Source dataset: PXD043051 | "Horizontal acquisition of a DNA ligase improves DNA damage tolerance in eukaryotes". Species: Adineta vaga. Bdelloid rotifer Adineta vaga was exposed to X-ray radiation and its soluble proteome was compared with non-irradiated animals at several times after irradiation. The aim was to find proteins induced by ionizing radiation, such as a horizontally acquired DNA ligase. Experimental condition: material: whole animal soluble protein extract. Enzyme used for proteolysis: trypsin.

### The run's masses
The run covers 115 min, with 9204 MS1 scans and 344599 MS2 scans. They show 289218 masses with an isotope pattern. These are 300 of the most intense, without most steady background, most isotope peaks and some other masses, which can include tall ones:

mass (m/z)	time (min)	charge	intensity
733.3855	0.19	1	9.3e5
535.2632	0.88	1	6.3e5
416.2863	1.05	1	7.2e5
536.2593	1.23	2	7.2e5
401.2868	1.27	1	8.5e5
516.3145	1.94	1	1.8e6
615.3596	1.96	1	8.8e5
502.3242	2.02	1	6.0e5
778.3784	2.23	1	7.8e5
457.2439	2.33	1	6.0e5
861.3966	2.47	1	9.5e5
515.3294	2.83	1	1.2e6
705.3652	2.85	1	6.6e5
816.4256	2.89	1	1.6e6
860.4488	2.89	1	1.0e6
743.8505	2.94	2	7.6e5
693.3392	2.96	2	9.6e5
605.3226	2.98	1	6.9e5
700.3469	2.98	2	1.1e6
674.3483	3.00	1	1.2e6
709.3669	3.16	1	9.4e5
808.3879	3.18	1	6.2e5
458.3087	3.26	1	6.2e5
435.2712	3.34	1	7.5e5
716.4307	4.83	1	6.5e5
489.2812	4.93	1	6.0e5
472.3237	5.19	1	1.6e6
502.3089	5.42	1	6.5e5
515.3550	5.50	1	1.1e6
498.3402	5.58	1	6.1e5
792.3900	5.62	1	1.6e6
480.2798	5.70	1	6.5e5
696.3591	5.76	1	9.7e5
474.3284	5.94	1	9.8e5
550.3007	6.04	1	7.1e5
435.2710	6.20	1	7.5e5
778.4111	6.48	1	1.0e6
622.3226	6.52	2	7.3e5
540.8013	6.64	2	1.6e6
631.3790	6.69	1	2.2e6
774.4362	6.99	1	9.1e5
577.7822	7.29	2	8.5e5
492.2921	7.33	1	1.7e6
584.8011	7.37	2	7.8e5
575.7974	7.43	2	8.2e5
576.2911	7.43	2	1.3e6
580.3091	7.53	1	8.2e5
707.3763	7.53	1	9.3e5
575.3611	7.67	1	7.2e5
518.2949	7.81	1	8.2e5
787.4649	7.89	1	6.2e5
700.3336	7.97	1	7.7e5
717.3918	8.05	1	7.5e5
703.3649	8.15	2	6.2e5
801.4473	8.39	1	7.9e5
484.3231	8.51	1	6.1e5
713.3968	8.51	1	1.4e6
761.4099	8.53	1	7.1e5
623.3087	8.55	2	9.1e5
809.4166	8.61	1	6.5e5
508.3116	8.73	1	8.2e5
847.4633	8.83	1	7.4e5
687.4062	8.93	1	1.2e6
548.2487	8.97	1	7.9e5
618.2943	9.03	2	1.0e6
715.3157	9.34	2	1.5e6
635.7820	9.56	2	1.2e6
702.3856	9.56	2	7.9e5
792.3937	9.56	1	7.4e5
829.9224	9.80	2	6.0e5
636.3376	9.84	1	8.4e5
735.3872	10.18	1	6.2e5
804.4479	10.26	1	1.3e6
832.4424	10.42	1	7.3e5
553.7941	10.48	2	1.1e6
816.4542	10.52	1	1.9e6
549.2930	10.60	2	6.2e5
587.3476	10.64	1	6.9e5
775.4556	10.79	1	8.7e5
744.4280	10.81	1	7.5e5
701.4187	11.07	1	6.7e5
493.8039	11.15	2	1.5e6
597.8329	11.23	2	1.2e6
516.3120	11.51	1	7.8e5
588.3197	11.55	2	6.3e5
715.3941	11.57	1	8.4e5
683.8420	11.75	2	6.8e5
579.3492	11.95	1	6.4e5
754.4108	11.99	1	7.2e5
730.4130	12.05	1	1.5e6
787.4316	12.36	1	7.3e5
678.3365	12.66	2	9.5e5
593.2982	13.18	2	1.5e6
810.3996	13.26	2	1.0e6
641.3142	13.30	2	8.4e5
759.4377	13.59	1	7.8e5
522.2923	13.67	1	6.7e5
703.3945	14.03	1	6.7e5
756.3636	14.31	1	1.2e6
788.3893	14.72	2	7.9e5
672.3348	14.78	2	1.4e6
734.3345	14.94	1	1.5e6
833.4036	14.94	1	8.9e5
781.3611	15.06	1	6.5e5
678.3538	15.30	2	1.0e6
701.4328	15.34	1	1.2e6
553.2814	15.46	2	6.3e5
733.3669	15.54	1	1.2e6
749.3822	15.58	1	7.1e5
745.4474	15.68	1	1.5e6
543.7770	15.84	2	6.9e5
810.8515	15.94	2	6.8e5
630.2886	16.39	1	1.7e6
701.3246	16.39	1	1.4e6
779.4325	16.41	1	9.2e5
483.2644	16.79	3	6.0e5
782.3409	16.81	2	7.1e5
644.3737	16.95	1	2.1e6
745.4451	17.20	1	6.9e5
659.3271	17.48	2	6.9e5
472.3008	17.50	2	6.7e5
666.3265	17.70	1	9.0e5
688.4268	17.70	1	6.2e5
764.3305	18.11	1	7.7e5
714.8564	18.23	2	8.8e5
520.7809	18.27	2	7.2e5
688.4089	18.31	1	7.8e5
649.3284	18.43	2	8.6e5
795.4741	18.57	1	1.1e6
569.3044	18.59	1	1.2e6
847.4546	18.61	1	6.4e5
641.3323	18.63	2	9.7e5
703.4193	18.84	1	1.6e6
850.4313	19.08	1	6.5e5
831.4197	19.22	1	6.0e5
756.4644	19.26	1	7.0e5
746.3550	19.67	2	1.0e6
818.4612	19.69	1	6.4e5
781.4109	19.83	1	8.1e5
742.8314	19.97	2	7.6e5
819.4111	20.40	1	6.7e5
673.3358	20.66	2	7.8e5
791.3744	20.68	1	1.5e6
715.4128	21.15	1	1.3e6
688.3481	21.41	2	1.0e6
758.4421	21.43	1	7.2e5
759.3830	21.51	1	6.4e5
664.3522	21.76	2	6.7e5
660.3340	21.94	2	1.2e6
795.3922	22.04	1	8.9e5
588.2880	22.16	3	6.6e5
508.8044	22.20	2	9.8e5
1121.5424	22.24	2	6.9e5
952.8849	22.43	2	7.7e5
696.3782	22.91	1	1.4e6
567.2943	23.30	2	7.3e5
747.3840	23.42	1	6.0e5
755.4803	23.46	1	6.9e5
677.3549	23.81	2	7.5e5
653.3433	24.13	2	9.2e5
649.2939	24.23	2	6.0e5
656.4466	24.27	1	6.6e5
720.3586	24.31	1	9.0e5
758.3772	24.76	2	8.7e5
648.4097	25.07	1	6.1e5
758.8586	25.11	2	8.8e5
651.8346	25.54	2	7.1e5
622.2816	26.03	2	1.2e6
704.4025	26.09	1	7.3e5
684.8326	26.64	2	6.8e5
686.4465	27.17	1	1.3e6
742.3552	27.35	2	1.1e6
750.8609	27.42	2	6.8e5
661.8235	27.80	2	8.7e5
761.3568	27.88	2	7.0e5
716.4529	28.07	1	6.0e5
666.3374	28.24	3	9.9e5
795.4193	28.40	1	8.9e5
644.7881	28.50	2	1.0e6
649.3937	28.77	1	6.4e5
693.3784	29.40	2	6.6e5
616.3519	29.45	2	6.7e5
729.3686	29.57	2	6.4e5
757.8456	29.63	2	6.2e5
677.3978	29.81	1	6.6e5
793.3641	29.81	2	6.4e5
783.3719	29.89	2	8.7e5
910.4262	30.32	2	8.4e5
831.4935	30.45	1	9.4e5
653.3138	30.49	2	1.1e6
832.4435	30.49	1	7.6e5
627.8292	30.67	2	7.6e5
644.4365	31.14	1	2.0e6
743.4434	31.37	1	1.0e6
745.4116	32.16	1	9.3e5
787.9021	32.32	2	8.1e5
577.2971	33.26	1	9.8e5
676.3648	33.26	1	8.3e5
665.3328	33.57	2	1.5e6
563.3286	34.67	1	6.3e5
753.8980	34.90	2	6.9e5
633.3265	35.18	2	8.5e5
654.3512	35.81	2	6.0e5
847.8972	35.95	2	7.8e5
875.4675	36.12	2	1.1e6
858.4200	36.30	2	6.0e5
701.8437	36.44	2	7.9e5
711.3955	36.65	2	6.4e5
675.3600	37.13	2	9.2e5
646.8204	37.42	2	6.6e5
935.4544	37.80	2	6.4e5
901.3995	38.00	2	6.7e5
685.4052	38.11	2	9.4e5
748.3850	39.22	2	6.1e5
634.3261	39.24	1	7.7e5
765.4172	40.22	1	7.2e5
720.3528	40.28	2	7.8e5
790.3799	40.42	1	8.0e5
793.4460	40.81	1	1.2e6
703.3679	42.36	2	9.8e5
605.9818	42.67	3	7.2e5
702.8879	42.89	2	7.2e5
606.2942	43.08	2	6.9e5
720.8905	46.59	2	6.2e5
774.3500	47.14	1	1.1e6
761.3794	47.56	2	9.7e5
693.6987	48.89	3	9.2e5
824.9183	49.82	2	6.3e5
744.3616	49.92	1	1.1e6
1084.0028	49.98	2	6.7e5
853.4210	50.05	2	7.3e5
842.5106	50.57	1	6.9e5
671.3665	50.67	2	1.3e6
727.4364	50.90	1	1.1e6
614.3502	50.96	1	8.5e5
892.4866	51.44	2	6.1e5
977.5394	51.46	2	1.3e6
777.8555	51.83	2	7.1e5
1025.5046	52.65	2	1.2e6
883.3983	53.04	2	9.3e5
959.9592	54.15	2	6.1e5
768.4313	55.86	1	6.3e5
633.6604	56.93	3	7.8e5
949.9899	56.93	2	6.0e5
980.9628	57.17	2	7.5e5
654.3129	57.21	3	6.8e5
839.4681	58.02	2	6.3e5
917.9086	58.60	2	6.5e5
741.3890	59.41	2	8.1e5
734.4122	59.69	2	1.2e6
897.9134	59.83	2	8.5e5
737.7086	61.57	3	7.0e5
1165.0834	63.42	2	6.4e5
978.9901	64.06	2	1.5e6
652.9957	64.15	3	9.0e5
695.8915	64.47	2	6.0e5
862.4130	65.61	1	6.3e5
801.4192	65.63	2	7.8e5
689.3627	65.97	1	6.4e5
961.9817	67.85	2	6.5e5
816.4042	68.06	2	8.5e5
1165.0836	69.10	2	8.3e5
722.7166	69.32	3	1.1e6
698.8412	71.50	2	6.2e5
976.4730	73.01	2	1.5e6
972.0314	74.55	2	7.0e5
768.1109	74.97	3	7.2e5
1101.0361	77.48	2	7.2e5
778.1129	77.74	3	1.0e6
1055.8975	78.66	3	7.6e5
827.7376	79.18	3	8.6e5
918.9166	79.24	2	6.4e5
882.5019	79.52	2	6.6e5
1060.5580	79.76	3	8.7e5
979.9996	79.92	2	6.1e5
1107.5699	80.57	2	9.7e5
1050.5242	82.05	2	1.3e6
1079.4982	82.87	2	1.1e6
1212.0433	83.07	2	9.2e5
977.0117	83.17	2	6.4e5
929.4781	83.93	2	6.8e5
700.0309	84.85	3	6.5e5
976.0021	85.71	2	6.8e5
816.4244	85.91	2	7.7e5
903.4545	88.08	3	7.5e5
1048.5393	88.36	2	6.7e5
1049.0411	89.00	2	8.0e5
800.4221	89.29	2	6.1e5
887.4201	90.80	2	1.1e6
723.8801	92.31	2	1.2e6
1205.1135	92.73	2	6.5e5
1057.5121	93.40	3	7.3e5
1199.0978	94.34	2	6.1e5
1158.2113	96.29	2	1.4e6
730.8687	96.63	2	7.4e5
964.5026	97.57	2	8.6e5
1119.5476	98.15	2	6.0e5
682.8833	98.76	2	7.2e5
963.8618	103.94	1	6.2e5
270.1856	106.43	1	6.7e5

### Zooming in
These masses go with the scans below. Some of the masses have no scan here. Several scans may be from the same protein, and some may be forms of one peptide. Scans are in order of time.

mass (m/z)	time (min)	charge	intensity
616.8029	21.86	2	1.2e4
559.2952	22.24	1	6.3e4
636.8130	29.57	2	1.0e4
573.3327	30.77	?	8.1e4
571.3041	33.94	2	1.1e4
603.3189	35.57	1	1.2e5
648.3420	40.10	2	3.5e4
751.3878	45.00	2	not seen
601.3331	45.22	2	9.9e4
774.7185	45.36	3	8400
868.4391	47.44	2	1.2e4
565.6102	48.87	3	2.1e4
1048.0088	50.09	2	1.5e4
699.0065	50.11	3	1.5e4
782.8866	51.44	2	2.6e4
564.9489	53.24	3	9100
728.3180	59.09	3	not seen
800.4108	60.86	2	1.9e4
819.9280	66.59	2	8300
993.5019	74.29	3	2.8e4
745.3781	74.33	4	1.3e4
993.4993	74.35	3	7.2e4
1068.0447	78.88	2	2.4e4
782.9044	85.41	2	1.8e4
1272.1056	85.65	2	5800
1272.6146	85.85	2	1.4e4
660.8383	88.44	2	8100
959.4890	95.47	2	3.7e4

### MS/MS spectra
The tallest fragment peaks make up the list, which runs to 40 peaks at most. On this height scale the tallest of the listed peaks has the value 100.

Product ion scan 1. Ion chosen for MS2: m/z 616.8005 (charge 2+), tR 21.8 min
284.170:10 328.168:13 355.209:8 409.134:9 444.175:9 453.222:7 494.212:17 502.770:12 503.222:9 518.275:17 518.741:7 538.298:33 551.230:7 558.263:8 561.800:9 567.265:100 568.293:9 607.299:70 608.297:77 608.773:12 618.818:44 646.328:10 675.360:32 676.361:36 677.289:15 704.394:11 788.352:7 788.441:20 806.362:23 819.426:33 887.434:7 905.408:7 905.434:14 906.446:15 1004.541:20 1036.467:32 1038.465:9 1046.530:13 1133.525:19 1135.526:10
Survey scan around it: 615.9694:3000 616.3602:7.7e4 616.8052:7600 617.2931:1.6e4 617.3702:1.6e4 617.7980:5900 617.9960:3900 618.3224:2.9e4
Top hit: VPMVC(+57.02)QYAHK
Estimated confidence: confident
Ion assignments: 284.170 = y2; 328.168 = b3; 355.209 = y3; 453.222 = y7(2+); 518.275 = y4; 518.741 = y8(2+); 551.230 = int(VC(+57.02)QY); 567.265 = y9(2+); 608.297 = parent-NH3(2+); 646.328 = y5; 806.362 = y6; 905.434 = y7; 1036.467 = y8; 1133.525 = y9

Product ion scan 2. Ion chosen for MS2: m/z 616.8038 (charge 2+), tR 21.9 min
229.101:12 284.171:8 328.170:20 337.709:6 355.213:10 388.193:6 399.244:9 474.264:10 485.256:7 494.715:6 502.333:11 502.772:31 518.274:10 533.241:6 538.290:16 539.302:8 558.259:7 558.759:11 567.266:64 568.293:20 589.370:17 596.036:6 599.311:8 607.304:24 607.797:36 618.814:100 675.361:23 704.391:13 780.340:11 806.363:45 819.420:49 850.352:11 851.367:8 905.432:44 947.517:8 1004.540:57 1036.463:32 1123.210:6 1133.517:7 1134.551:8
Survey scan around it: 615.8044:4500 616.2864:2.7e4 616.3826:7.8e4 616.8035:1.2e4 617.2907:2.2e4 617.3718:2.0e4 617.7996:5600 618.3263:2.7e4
The same precursor as scan 1 and at about the same time. The peaks in common include that scan's y2, y3, y4, y6, y7, y8, y9 and y9(2+).
Top hit: VPMVC(+57.02)QYAHK
Estimated confidence: confident
Ion assignments: 284.171 = y2; 328.170 = b3; 355.213 = y3; 518.274 = y4; 558.759 = y9-NH3(2+); 567.266 = y9(2+); 607.797 = parent-H2O(2+); 806.363 = y6; 905.432 = y7; 1036.463 = y8; 1133.517 = y9

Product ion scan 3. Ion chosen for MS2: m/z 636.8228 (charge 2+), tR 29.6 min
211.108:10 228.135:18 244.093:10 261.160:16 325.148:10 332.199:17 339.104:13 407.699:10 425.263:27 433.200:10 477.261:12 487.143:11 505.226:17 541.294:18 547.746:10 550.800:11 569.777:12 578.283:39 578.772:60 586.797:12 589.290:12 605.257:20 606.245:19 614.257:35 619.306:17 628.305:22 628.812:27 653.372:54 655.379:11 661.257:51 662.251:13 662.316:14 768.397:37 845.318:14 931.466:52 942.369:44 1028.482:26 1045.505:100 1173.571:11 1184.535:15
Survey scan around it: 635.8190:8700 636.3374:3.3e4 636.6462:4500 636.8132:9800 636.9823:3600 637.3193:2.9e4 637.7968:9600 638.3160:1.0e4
Top hit: VQNYDLDLHR
Estimated confidence: confident
Ion assignments: 211.108 = b2-NH3; 228.135 = b2; 325.148 = b3-NH3; 425.263 = y3; 578.283 = y9-H2O(2+); 578.772 = y9-NH3(2+); 628.305 = parent-NH3(2+); 628.812 = parent-NH3(2+) isotope; 653.372 = y5; 768.397 = y6; 931.466 = y7; 1028.482 = y8-NH3; 1045.505 = y8; 1173.571 = y9

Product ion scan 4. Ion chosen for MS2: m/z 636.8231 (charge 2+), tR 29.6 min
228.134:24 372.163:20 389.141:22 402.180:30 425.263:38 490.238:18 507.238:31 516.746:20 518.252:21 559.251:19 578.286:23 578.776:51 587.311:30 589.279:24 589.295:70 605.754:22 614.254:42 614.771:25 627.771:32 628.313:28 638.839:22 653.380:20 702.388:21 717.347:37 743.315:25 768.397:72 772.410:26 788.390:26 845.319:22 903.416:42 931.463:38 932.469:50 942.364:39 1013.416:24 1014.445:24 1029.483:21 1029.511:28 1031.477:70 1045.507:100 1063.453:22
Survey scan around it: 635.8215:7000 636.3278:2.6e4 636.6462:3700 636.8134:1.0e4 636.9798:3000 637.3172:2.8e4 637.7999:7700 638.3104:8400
The same precursor as scan 3 and at about the same time. Shared peaks include scan 3's b2, y3, y5, y6, y7 and y8.
Top hit: VQNYDLDLHR
Estimated confidence: probable
Ion assignments: 228.134 = b2; 425.263 = y3; 578.286 = y9-H2O(2+); 578.776 = y9-NH3(2+); 628.313 = parent-NH3(2+); 653.380 = y5; 768.397 = y6; 931.463 = y7; 1045.507 = y8

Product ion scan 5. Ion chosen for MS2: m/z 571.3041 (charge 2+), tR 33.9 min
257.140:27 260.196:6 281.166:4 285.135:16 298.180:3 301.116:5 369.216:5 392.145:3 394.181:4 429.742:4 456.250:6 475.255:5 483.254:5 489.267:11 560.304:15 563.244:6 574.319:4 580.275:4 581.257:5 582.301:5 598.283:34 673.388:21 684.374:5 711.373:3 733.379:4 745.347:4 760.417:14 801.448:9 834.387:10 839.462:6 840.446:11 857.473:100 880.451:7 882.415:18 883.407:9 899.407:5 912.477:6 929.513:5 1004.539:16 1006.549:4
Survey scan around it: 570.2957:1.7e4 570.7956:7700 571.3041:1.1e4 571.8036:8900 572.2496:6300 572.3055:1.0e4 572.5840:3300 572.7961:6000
Top hit: HFPSIAGD(+57.02)IK
Estimated confidence: likely
Ion assignments: 257.140 = a2; 260.196 = y2; 285.135 = b2; 301.116 = int(AGD(+57.02)); 369.216 = int(PSIA); 489.267 = y4; 560.304 = y5; 582.301 = b5; 598.283 = int(PSIAGD(+57.02)); 673.388 = y6; 760.417 = y7; 839.462 = y8-H2O; 840.446 = y8-NH3; 857.473 = y8; 882.415 = b8; 1004.539 = y9

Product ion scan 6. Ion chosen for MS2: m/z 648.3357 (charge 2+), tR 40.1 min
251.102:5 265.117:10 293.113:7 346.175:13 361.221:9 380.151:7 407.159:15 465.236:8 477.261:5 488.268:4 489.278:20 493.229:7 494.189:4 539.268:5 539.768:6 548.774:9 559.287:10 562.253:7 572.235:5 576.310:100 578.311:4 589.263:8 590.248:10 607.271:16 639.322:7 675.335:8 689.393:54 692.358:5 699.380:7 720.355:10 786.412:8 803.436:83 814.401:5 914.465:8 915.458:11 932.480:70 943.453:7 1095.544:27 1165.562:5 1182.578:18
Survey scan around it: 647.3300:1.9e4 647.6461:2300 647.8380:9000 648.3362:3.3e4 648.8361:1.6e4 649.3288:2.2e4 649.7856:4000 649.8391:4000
Top hit: LSYENLSQSVR
Estimated confidence: confident
Ion assignments: 251.102 = int(SY); 265.117 = int(YE-CO); 293.113 = int(YE); 346.175 = b3-H2O; 361.221 = y3; 407.159 = int(YEN); 465.236 = a4; 489.278 = y4; 493.229 = b4; 494.189 = int(SYEN); 539.268 = y9-H2O(2+); 539.768 = y9-H2O(2+) isotope; 559.287 = y5-NH3; 576.310 = y5; 589.263 = b5-H2O; 590.248 = b5-NH3; 607.271 = b5; 639.322 = parent-H2O(2+); 689.393 = y6; 692.358 = a6; 720.355 = b6; 786.412 = y7-NH3; 803.436 = y7; 914.465 = y8-H2O; 915.458 = y8-NH3; 932.480 = y8; 1095.544 = y9; 1182.578 = y10

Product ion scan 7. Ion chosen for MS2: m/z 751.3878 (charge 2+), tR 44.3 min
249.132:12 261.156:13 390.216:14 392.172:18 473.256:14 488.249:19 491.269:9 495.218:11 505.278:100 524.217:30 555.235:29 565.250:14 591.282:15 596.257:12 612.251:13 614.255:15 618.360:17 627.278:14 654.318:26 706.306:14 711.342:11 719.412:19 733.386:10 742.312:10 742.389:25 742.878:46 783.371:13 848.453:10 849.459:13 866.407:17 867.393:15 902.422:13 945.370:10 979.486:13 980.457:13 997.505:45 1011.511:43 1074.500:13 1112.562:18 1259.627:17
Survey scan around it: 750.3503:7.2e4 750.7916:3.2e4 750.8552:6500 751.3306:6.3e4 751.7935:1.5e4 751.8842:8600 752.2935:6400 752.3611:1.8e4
Top hit: KNFTYETLPFNK
Estimated confidence: confident
Ion assignments: 261.156 = y2; 390.216 = b3; 473.256 = b4-H2O; 488.249 = y4-NH3; 491.269 = b4; 505.278 = y4; 618.360 = y5; 654.318 = b5; 719.412 = y6; 742.389 = parent-H2O(2+); 742.878 = parent-NH3(2+); 783.371 = b6; 848.453 = y7; 866.407 = b7-H2O; 867.393 = b7-NH3; 979.486 = b8-H2O; 980.457 = b8-NH3; 997.505 = b8; 1011.511 = y8; 1112.562 = y9; 1259.627 = y10

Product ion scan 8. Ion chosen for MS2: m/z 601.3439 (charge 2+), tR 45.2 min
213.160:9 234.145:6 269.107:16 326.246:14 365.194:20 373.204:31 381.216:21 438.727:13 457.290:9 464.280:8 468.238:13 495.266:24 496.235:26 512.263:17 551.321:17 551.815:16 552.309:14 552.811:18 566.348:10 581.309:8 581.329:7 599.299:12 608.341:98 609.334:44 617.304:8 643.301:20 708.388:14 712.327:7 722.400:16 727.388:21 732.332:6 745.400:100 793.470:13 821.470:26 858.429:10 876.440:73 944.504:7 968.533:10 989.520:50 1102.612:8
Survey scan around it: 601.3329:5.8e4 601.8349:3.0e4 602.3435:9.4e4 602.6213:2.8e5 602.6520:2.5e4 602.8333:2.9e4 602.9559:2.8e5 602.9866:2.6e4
Top hit: VLIMHGGLFSK
Estimated confidence: confident
Ion assignments: 213.160 = b2; 234.145 = y2; 269.107 = int(MH); 326.246 = b3; 365.194 = int(HGGL); 373.204 = y7(2+); 381.216 = y3; 438.727 = y8(2+); 457.290 = b4; 495.266 = y9(2+); 551.321 = y5; 551.815 = y10(2+); 608.341 = y6; 708.388 = b7; 727.388 = y7-H2O; 745.400 = y7; 821.470 = b8; 858.429 = y8-H2O; 876.440 = y8; 968.533 = b9; 989.520 = y9; 1102.612 = y10

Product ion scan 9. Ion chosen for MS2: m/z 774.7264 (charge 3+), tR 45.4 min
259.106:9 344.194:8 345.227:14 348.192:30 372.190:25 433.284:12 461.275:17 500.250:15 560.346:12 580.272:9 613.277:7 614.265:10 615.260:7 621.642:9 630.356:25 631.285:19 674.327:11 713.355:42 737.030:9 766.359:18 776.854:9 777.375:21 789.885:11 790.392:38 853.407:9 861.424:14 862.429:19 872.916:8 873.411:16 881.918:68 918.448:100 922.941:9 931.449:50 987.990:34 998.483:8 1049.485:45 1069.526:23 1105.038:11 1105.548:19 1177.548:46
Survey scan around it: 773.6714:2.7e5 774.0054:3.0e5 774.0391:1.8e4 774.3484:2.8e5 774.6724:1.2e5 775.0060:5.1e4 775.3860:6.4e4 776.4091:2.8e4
Top hit: LAYLVGQSLHQDFHHDLSNK
Estimated confidence: probable
Ion assignments: 348.192 = b3; 372.190 = int(VGQS); 433.284 = a4; 461.275 = b4; 560.346 = b5; 713.355 = y6; 737.030 = y19(3+); 853.407 = y14(2+); 872.916 = y15-H2O(2+); 873.411 = y15-NH3(2+); 881.918 = y15(2+); 922.941 = b16-NH3(2+); 931.449 = b16(2+); 987.990 = b17(2+); 1069.526 = y18(2+); 1105.038 = y19(2+); 1105.548 = y19(2+) isotope

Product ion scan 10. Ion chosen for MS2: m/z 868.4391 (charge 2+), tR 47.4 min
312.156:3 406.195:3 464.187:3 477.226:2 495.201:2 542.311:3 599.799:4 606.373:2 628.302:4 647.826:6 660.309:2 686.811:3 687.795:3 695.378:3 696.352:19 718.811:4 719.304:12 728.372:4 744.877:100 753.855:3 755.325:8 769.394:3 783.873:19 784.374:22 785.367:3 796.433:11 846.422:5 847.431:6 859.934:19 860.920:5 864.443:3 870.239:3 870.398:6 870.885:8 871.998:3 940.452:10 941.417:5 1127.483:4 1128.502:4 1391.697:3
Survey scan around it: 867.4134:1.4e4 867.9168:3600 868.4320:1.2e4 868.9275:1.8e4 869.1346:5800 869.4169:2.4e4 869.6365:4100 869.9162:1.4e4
Top hit: none found

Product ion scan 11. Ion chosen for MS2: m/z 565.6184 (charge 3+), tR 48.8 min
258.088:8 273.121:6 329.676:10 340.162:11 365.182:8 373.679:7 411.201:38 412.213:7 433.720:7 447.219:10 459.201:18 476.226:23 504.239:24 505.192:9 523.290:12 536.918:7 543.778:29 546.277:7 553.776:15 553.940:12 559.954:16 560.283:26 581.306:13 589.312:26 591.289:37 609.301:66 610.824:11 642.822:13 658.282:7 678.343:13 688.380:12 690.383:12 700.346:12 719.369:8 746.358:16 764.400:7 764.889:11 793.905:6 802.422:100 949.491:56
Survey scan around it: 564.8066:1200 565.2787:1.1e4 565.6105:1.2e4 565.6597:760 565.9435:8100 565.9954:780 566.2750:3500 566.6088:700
Top hit: QGT(-18.01)AAPTHFNVIWDR
Estimated confidence: likely
Ion assignments: 273.121 = y2-NH3; 340.162 = b4; 373.679 = b8(2+); 411.201 = b5; 447.219 = b9(2+); 459.201 = y3-NH3; 476.226 = y3; 504.239 = b10(2+); 543.778 = y8(2+); 553.776 = b11(2+); 581.306 = a7; 589.312 = y4; 591.289 = b7-H2O; 609.301 = b7; 642.822 = y10(2+); 678.343 = y11(2+); 688.380 = y5; 746.358 = b8; 802.422 = y6; 949.491 = y7

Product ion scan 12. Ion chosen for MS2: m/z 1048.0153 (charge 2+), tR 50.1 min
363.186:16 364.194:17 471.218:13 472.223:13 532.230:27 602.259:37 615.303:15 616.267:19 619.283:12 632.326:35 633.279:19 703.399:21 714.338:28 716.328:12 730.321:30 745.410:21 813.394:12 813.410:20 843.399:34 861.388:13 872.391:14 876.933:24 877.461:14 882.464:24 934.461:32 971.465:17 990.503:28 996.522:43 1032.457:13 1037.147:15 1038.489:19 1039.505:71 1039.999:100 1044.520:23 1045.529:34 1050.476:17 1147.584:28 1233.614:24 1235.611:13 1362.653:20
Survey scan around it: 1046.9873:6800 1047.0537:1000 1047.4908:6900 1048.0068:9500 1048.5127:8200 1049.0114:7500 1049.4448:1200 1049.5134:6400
Top hit: DINQMQLQQNHLQDELK
Estimated confidence: confident
Ion assignments: 471.218 = b4; 602.259 = b5; 615.303 = y5-NH3; 632.326 = y5; 730.321 = b6; 745.410 = y6; 843.399 = b7; 876.933 = y14(2+); 882.464 = y7; 971.465 = b8; 990.503 = y16(2+); 996.522 = y8; 1039.505 = parent-NH3(2+); 1039.999 = parent-NH3(2+) isotope; 1235.611 = y10-NH3

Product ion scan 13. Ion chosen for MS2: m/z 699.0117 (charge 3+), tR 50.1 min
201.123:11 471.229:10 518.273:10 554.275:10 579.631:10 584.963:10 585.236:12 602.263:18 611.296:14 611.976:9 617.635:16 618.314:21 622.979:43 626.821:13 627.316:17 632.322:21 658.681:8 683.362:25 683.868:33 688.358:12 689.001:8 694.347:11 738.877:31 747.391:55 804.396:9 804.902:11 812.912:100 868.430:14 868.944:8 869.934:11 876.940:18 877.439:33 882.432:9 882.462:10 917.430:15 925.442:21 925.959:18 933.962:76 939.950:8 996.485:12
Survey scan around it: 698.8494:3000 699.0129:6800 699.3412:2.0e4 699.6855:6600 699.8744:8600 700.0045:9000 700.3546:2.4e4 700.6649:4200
The same neutral mass as scan 12, in a different charge state and at about the same time. Shared peaks include scan 12's b5, y5, y7 and y14(2+).
Top hit: DINQMQLQQNHLQDELK
Estimated confidence: confident
Ion assignments: 201.123 = a2; 554.275 = y9-NH3(2+); 584.963 = y14(3+); 585.236 = b5-NH3; 602.263 = b5; 622.979 = y15(3+); 626.821 = y10(2+); 632.322 = y5; 683.362 = y11(2+); 683.868 = y11(2+) isotope; 738.877 = y12-NH3(2+); 747.391 = y12(2+); 804.396 = y13-NH3(2+); 804.902 = y13-NH3(2+) isotope; 812.912 = y13(2+); 868.430 = y14-NH3(2+); 876.940 = y14(2+); 877.439 = y14(2+) isotope; 882.462 = y7; 925.442 = y15-NH3(2+); 933.962 = y15(2+)

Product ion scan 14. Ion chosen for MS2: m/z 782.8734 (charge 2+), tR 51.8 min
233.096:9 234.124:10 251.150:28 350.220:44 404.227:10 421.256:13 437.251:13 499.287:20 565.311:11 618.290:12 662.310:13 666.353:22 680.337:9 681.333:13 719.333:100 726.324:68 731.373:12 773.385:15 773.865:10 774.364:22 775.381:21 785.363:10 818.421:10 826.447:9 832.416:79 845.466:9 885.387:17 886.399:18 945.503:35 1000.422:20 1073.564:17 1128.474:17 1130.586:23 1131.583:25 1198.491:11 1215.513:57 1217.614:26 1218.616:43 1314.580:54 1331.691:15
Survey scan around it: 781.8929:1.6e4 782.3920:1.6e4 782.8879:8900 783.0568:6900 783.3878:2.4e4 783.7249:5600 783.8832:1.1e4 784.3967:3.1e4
Top hit: IHVSQDSMMDFVR
Estimated confidence: confident
Ion assignments: 251.150 = b2; 350.220 = b3; 404.227 = y3-NH3; 421.256 = y3; 437.251 = b4; 565.311 = b5; 680.337 = b6; 726.324 = y12(2+); 773.865 = parent-H2O(2+); 1000.422 = y8; 1128.474 = y9; 1198.491 = y10-NH3; 1215.513 = y10; 1314.580 = y11

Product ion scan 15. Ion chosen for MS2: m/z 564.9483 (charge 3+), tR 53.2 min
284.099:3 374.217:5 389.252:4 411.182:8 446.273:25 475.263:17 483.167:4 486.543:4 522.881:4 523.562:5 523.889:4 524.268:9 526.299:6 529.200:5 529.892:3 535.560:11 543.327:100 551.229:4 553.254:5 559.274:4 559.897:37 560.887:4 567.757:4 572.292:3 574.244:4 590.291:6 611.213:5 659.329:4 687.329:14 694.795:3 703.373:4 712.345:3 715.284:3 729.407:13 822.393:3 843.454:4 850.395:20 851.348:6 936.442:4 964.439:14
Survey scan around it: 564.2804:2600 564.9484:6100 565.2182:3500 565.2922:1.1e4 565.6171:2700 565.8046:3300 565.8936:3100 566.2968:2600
Top hit: LC(+57.02)HLYYNWPGTIR
Estimated confidence: confident
Ion assignments: 389.252 = y3; 411.182 = b3; 446.273 = y4; 524.268 = b4; 526.299 = y5-NH3; 543.327 = y5; 559.274 = parent-NH3(3+); 574.244 = int(C(+57.02)HLY); 687.329 = b5; 729.407 = y6; 843.454 = y7; 850.395 = b6; 936.442 = a7; 964.439 = b7

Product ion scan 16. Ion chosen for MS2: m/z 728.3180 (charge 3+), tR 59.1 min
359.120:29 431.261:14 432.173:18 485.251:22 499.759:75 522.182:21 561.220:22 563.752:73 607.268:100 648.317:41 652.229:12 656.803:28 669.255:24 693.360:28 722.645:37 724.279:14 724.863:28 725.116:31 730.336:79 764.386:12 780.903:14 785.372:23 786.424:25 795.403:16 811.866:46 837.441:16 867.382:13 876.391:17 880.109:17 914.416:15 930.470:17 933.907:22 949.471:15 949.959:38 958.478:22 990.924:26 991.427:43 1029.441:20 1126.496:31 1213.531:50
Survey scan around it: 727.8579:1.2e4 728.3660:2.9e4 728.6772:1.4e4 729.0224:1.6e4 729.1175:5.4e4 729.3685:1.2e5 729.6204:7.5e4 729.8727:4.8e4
Top hit: TVNDEYFSTPN(+0.98)EHYYFR
Estimated confidence: likely
Alternative assignments: TVNDEYFTSPN(+0.98)EHYYFR - unlikely
Ion assignments, taking the likeliest candidate: 359.120 = int(NDE); 485.251 = y3; 522.182 = int(NDEY); 563.752 = y8(2+); 648.317 = y4; 722.645 = parent-NH3(3+); 785.372 = y5; 914.416 = y6; 1029.441 = y7; 1126.496 = y8

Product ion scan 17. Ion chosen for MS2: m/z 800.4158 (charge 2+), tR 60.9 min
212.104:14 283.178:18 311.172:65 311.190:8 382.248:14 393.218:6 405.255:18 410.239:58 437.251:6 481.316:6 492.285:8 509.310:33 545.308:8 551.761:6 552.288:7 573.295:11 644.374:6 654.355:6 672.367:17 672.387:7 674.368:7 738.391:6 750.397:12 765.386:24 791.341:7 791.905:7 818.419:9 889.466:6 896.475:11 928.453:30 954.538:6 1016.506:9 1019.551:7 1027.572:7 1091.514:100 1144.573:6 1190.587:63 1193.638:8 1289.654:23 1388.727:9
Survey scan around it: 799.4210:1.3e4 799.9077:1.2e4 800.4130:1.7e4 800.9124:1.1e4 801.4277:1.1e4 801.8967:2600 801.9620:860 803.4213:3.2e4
Top hit: unidentified

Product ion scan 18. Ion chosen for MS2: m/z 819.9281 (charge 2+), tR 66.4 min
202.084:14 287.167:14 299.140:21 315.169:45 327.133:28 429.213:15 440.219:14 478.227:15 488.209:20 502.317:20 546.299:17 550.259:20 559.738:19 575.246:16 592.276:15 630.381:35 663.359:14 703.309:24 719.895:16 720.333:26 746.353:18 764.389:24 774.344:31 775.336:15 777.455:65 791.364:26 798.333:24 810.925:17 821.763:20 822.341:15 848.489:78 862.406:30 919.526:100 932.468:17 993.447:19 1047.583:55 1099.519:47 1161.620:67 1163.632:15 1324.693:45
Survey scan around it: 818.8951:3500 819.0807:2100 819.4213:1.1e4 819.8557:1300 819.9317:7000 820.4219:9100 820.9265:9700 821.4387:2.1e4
Top hit: SNIYNQAAFQIEIK
Estimated confidence: confident
Ion assignments: 202.084 = b2; 287.167 = a3; 315.169 = b3; 478.227 = b4; 502.317 = y4; 575.246 = b5-NH3; 592.276 = b5; 630.381 = y5; 703.309 = b6-NH3; 720.333 = b6; 774.344 = b7-NH3; 777.455 = y6; 791.364 = b7; 810.925 = parent-H2O(2+); 848.489 = y7; 862.406 = b8; 919.526 = y8; 1047.583 = y9; 1161.620 = y10; 1324.693 = y11

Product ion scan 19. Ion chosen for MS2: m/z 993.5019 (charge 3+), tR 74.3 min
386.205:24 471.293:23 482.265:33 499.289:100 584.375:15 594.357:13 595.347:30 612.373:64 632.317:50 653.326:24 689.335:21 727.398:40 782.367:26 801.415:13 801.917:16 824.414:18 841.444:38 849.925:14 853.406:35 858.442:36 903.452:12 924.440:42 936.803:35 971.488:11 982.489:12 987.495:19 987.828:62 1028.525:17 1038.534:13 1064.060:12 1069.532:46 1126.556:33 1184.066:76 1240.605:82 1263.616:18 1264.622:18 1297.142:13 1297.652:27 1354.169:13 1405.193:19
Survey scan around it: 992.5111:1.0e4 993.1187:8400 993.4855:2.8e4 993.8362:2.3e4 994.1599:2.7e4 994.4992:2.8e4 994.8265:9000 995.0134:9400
Top hit: AVANLID(+57.02)SPNIDHALNPEIAAEYTQNK
Estimated confidence: unlikely
Alternative assignments: (+57.02)-AVANLIDSPNIDHALNPEIAAEYTQNK - unlikely
Ion assignments, taking the likeliest candidate: 482.265 = int(PEIAA); 632.317 = y11(2+); 653.326 = y5; 689.335 = y12(2+); 782.367 = y6; 801.415 = b15(2+); 801.917 = b15(2+) isotope; 824.414 = b8-NH3; 841.444 = b8; 849.925 = y15(2+); 853.406 = y7; 858.442 = b16(2+); 924.440 = y8; 936.803 = y25(3+); 971.488 = b18(2+); 987.495 = parent-H2O(3+); 987.828 = parent-NH3(3+); 1069.532 = y19(2+); 1263.616 = y11; 1264.622 = y11 isotope

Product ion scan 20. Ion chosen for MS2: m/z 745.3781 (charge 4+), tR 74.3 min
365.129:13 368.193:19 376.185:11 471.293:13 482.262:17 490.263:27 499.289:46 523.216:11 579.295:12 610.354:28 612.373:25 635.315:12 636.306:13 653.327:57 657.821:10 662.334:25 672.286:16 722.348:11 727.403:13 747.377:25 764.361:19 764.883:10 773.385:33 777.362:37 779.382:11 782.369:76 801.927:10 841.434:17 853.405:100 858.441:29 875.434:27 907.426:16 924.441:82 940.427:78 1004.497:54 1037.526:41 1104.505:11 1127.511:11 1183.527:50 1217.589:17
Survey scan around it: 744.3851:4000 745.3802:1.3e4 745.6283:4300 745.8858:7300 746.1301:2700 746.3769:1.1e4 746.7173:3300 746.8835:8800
Top hit: no confident match

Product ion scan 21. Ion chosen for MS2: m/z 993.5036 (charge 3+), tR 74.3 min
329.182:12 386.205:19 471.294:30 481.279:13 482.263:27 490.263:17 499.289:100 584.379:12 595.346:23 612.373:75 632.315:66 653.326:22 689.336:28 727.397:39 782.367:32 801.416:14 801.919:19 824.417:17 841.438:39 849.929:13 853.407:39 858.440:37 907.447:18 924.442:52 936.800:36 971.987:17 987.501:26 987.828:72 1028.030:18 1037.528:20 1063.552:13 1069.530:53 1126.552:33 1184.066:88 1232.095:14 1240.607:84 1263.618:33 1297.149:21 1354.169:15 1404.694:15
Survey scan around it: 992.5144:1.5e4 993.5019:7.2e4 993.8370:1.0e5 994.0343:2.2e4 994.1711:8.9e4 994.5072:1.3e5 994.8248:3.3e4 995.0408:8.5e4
Top hit: AVANLID(+57.02)SPNIDHALNPEIAAEYTQNK
Estimated confidence: unlikely
Ion assignments: 482.263 = int(PEIAA); 490.263 = y4; 632.315 = y11(2+); 653.326 = y5; 689.336 = y12(2+); 782.367 = y6; 801.416 = b15(2+); 801.919 = b15(2+) isotope; 824.417 = b8-NH3; 841.438 = b8; 849.929 = y15(2+); 853.407 = y7; 858.440 = b16(2+); 907.447 = y16(2+); 924.442 = y8; 936.800 = y25(3+); 987.501 = parent-H2O(3+); 987.828 = parent-NH3(3+); 1028.030 = b19(2+); 1037.528 = y9; 1063.552 = b20(2+); 1069.530 = y19(2+); 1263.618 = y11; 1404.694 = y25(2+)

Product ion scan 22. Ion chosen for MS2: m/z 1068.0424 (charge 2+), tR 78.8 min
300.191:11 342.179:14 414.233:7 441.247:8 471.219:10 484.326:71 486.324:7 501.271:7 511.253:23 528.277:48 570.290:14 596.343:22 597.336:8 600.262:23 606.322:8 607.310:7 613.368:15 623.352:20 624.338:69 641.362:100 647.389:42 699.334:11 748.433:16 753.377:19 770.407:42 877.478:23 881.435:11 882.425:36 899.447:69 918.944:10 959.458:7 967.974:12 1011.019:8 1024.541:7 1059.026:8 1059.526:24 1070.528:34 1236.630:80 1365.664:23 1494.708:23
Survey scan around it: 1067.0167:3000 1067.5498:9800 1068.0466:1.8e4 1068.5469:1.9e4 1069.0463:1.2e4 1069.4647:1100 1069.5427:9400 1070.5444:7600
Top hit: SLVNDIEQPDFETYPLVR
Estimated confidence: likely
Alternative assignments: SLVNDIQEPDFETYPLVR - unlikely
Ion assignments, taking the likeliest candidate: 300.191 = b3; 414.233 = b4; 484.326 = y4; 511.253 = b5-H2O; 570.290 = y9(2+); 624.338 = b6-H2O; 647.389 = y5; 748.433 = y6; 753.377 = b7-H2O; 877.478 = y7; 881.435 = b8-H2O; 882.425 = b8-NH3; 899.447 = b8; 959.458 = y16-NH3(2+); 967.974 = y16(2+); 1024.541 = y8; 1059.026 = parent-H2O(2+); 1059.526 = parent-NH3(2+); 1236.630 = y10

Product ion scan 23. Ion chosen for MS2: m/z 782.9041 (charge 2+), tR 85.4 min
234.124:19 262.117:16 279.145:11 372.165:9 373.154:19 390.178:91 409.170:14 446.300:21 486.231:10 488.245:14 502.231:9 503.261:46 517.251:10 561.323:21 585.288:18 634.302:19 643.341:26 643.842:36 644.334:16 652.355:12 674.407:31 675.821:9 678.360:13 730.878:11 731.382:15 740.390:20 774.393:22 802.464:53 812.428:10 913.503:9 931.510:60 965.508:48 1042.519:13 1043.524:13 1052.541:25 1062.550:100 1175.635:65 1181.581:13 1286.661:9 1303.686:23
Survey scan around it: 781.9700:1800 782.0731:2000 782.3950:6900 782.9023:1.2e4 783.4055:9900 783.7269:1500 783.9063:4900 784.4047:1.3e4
Top hit: NFQLMEQLDSLVK
Estimated confidence: confident
Ion assignments: 234.124 = a2; 262.117 = b2; 372.165 = b3-H2O; 373.154 = b3-NH3; 390.178 = b3; 446.300 = y4; 486.231 = b4-NH3; 502.231 = int(QLME); 503.261 = b4; 561.323 = y5; 634.302 = b5; 643.341 = y11-H2O(2+); 643.842 = y11-NH3(2+); 652.355 = y11(2+); 674.407 = y6; 774.393 = parent-NH3(2+); 802.464 = y7; 913.503 = y8-H2O; 931.510 = y8; 1062.550 = y9; 1175.635 = y10; 1286.661 = y11-NH3; 1303.686 = y11

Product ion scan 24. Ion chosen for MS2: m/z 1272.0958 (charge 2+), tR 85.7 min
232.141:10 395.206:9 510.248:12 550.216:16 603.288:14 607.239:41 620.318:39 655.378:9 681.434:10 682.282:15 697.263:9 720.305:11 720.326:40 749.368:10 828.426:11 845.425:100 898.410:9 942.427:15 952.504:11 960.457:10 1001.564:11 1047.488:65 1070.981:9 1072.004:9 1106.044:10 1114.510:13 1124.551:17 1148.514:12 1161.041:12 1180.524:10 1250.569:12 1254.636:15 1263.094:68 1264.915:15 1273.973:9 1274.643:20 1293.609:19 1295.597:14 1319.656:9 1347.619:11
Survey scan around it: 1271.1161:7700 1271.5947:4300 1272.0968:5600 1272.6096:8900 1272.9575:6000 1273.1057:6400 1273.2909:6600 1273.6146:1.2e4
Top hit: QPPEDGIMSELLWSDPQPQYGR
Estimated confidence: probable
Ion assignments: 232.141 = y2; 395.206 = y3; 550.216 = b5-NH3; 603.288 = y5-NH3; 607.239 = b6-NH3; 620.318 = y5; 720.326 = b7-NH3; 845.425 = y7; 960.457 = y8; 1047.488 = y9; 1180.524 = b11-NH3; 1263.094 = parent-H2O(2+); 1293.609 = b12-NH3

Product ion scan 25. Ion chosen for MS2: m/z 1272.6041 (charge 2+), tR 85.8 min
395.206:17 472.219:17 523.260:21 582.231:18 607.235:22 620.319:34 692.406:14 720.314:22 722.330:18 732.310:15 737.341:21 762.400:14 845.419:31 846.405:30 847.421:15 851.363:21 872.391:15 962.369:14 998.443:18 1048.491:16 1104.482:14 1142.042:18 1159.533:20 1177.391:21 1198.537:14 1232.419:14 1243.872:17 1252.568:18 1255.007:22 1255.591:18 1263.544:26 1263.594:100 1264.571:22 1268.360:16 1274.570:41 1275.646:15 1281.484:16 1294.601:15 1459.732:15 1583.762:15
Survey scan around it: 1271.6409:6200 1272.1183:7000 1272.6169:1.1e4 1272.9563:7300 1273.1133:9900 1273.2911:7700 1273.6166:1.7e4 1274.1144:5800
Top hit: QPPEDGIMSELLWSDPQPQYGR via the M+1 peak
Estimated confidence: likely
Ion assignments: 395.206 = y3; 523.260 = y4; 607.235 = b6-NH3; 620.319 = y5; 720.314 = b7-NH3; 737.341 = b7; 845.419 = y7; 851.363 = b8-NH3; 1159.533 = y20(2+); 1263.594 = parent-NH3(2+); 1459.732 = y12; 1583.762 = b14

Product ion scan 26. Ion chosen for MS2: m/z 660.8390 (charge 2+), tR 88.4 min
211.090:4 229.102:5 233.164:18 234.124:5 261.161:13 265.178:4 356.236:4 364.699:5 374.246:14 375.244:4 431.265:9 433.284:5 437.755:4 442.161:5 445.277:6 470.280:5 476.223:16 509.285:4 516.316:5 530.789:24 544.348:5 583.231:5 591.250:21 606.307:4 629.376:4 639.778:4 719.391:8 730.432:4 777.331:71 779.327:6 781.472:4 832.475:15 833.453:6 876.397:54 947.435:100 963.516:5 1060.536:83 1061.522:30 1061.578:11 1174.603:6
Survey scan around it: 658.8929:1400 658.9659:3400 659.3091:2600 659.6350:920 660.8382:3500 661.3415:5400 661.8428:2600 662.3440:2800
Top hit: LLFAVWDWDR
Estimated confidence: possible
Alternative assignments: LFLAVWDWDR - unlikely
Ion assignments, taking the likeliest candidate: 233.164 = int(LF-CO); 261.161 = int(LF); 356.236 = b3-H2O; 374.246 = b3; 431.265 = int(LFAV); 445.277 = b4; 476.223 = y3; 544.348 = b5; 591.250 = y4; 730.432 = b6; 777.331 = y5; 876.397 = y6; 947.435 = y7

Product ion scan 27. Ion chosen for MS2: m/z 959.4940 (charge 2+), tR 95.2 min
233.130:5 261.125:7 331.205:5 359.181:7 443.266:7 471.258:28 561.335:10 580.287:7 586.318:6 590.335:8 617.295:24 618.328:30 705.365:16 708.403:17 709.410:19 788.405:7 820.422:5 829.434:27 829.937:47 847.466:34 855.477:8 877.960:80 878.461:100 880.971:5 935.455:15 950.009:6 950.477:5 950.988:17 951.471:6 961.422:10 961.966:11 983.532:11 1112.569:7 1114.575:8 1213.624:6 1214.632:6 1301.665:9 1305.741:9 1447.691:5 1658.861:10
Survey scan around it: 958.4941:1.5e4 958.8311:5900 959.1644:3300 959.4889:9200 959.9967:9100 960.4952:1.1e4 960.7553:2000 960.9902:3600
Top hit: YPPLFSTEQFFSSVLR
Estimated confidence: confident
Ion assignments: 233.130 = a2; 261.125 = b2; 443.266 = a4; 471.258 = b4; 561.335 = y5; 590.335 = a5; 618.328 = b5; 705.365 = b6; 708.403 = y6; 788.405 = b7-H2O; 820.422 = y14-H2O(2+); 829.434 = y14(2+); 829.937 = y14(2+) isotope; 855.477 = y7; 877.960 = y15(2+); 878.461 = y15(2+) isotope; 935.455 = b8; 950.477 = parent-H2O(2+); 950.988 = parent-NH3(2+); 983.532 = y8; 1112.569 = y9; 1213.624 = y10; 1214.632 = y10 isotope

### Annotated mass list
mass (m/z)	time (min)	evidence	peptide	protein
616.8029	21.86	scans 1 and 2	VPMVC(+57.02)QYAHK	Uncharacterized protein (A0A813THE0)
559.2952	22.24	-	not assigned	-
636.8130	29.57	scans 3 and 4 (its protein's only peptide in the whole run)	VQNYDLDLHR	ARID domain-containing protein (A0A814SUQ1) (rests on one peptide)
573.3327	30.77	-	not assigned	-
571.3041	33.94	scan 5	HFPSIAGD(+57.02)IK (uncertain)	JmjC domain-containing protein (A0A814MTH4), if the peptide is right
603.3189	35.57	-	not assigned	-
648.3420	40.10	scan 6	LSYENLSQSVR	Nucleoporin NSP1-like C-terminal domain-containing protein (A0A814C0C9)
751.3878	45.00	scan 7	KNFTYETLPFNK	JmjC domain-containing protein (A0A814MTH4)
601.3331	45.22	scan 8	VLIMHGGLFSK	protein-serine/threonine phosphatase (A0A813U3T7)
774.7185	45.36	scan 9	LAYLVGQSLHQDFHHDLSNK	Uncharacterized protein (A0A813THE0)
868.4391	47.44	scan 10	not assigned	-
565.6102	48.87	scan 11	QGT(-18.01)AAPTHFNVIWDR (uncertain)	Uncharacterized protein (A0A813THE0), if the peptide is right
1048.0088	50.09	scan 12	DINQMQLQQNHLQDELK	Nucleoporin NSP1-like C-terminal domain-containing protein (A0A814C0C9)
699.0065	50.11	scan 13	DINQMQLQQNHLQDELK	Nucleoporin NSP1-like C-terminal domain-containing protein (A0A814C0C9)
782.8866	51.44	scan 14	IHVSQDSMMDFVR	JmjC domain-containing protein (A0A814MTH4)
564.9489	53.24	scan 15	LC(+57.02)HLYYNWPGTIR	Uncharacterized protein (A0A813THE0)
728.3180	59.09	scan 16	TVNDEYFSTPN(+0.98)EHYYFR (uncertain)	a variant or close relative of JmjC domain-containing protein (A0A814MTH4), if the peptide is right
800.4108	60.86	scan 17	not assigned	-
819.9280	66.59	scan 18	SNIYNQAAFQIEIK	UBC core domain-containing protein (A0A814E5M4)
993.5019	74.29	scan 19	AVANLID(+57.02)SPNIDHALNPEIAAEYTQNK (only a guess)	UBC core domain-containing protein (A0A814E5M4), if the peptide is right
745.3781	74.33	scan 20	not assigned	-
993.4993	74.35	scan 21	AVANLID(+57.02)SPNIDHALNPEIAAEYTQNK (only a guess)	UBC core domain-containing protein (A0A814E5M4), if the peptide is right
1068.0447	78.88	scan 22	SLVNDIEQPDFETYPLVR (uncertain)	JmjC domain-containing protein (A0A814MTH4), if the peptide is right
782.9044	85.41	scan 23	NFQLMEQLDSLVK	Nucleoporin NSP1-like C-terminal domain-containing protein (A0A814C0C9)
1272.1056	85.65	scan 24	QPPEDGIMSELLWSDPQPQYGR	protein-serine/threonine phosphatase (A0A813U3T7)
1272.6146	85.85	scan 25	QPPEDGIMSELLWSDPQPQYGR via the M+1 peak (uncertain)	protein-serine/threonine phosphatase (A0A813U3T7), if the peptide is right
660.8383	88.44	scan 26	LLFAVWDWDR (only a guess)	-
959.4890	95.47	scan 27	YPPLFSTEQFFSSVLR	a variant or close relative of JmjC domain-containing protein (A0A814MTH4)

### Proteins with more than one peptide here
- Scans 1, 2, 9 and 15: 3 peptides of Uncharacterized protein (EDS130_LOCUS5270, A0A813THE0, Adineta ricciae). These scans cover residues 856-898 of its 902 residues. Scan 11 may belong here too.
- Scans 6, 12, 13 and 23: 3 peptides of Nucleoporin NSP1-like C-terminal domain-containing protein (XAT740_LOCUS9715, A0A814C0C9, Adineta ricciae). These scans cover residues 64-74, 93-109 and 163-175 of its 256 residues.
- Scans 7, 14 and 27: 3 peptides of JmjC domain-containing protein (EDS130_LOCUS19037, A0A814MTH4, Adineta ricciae) or of its close relatives. Scans 5, 16 and 22 may belong here too.
- Scans 8 and 24: 2 peptides of protein-serine/threonine phosphatase (EDS130_LOCUS5868, A0A813U3T7, Adineta ricciae). These scans cover residues 348-358 and 374-395 of its 499 residues. Scan 25 may belong here too.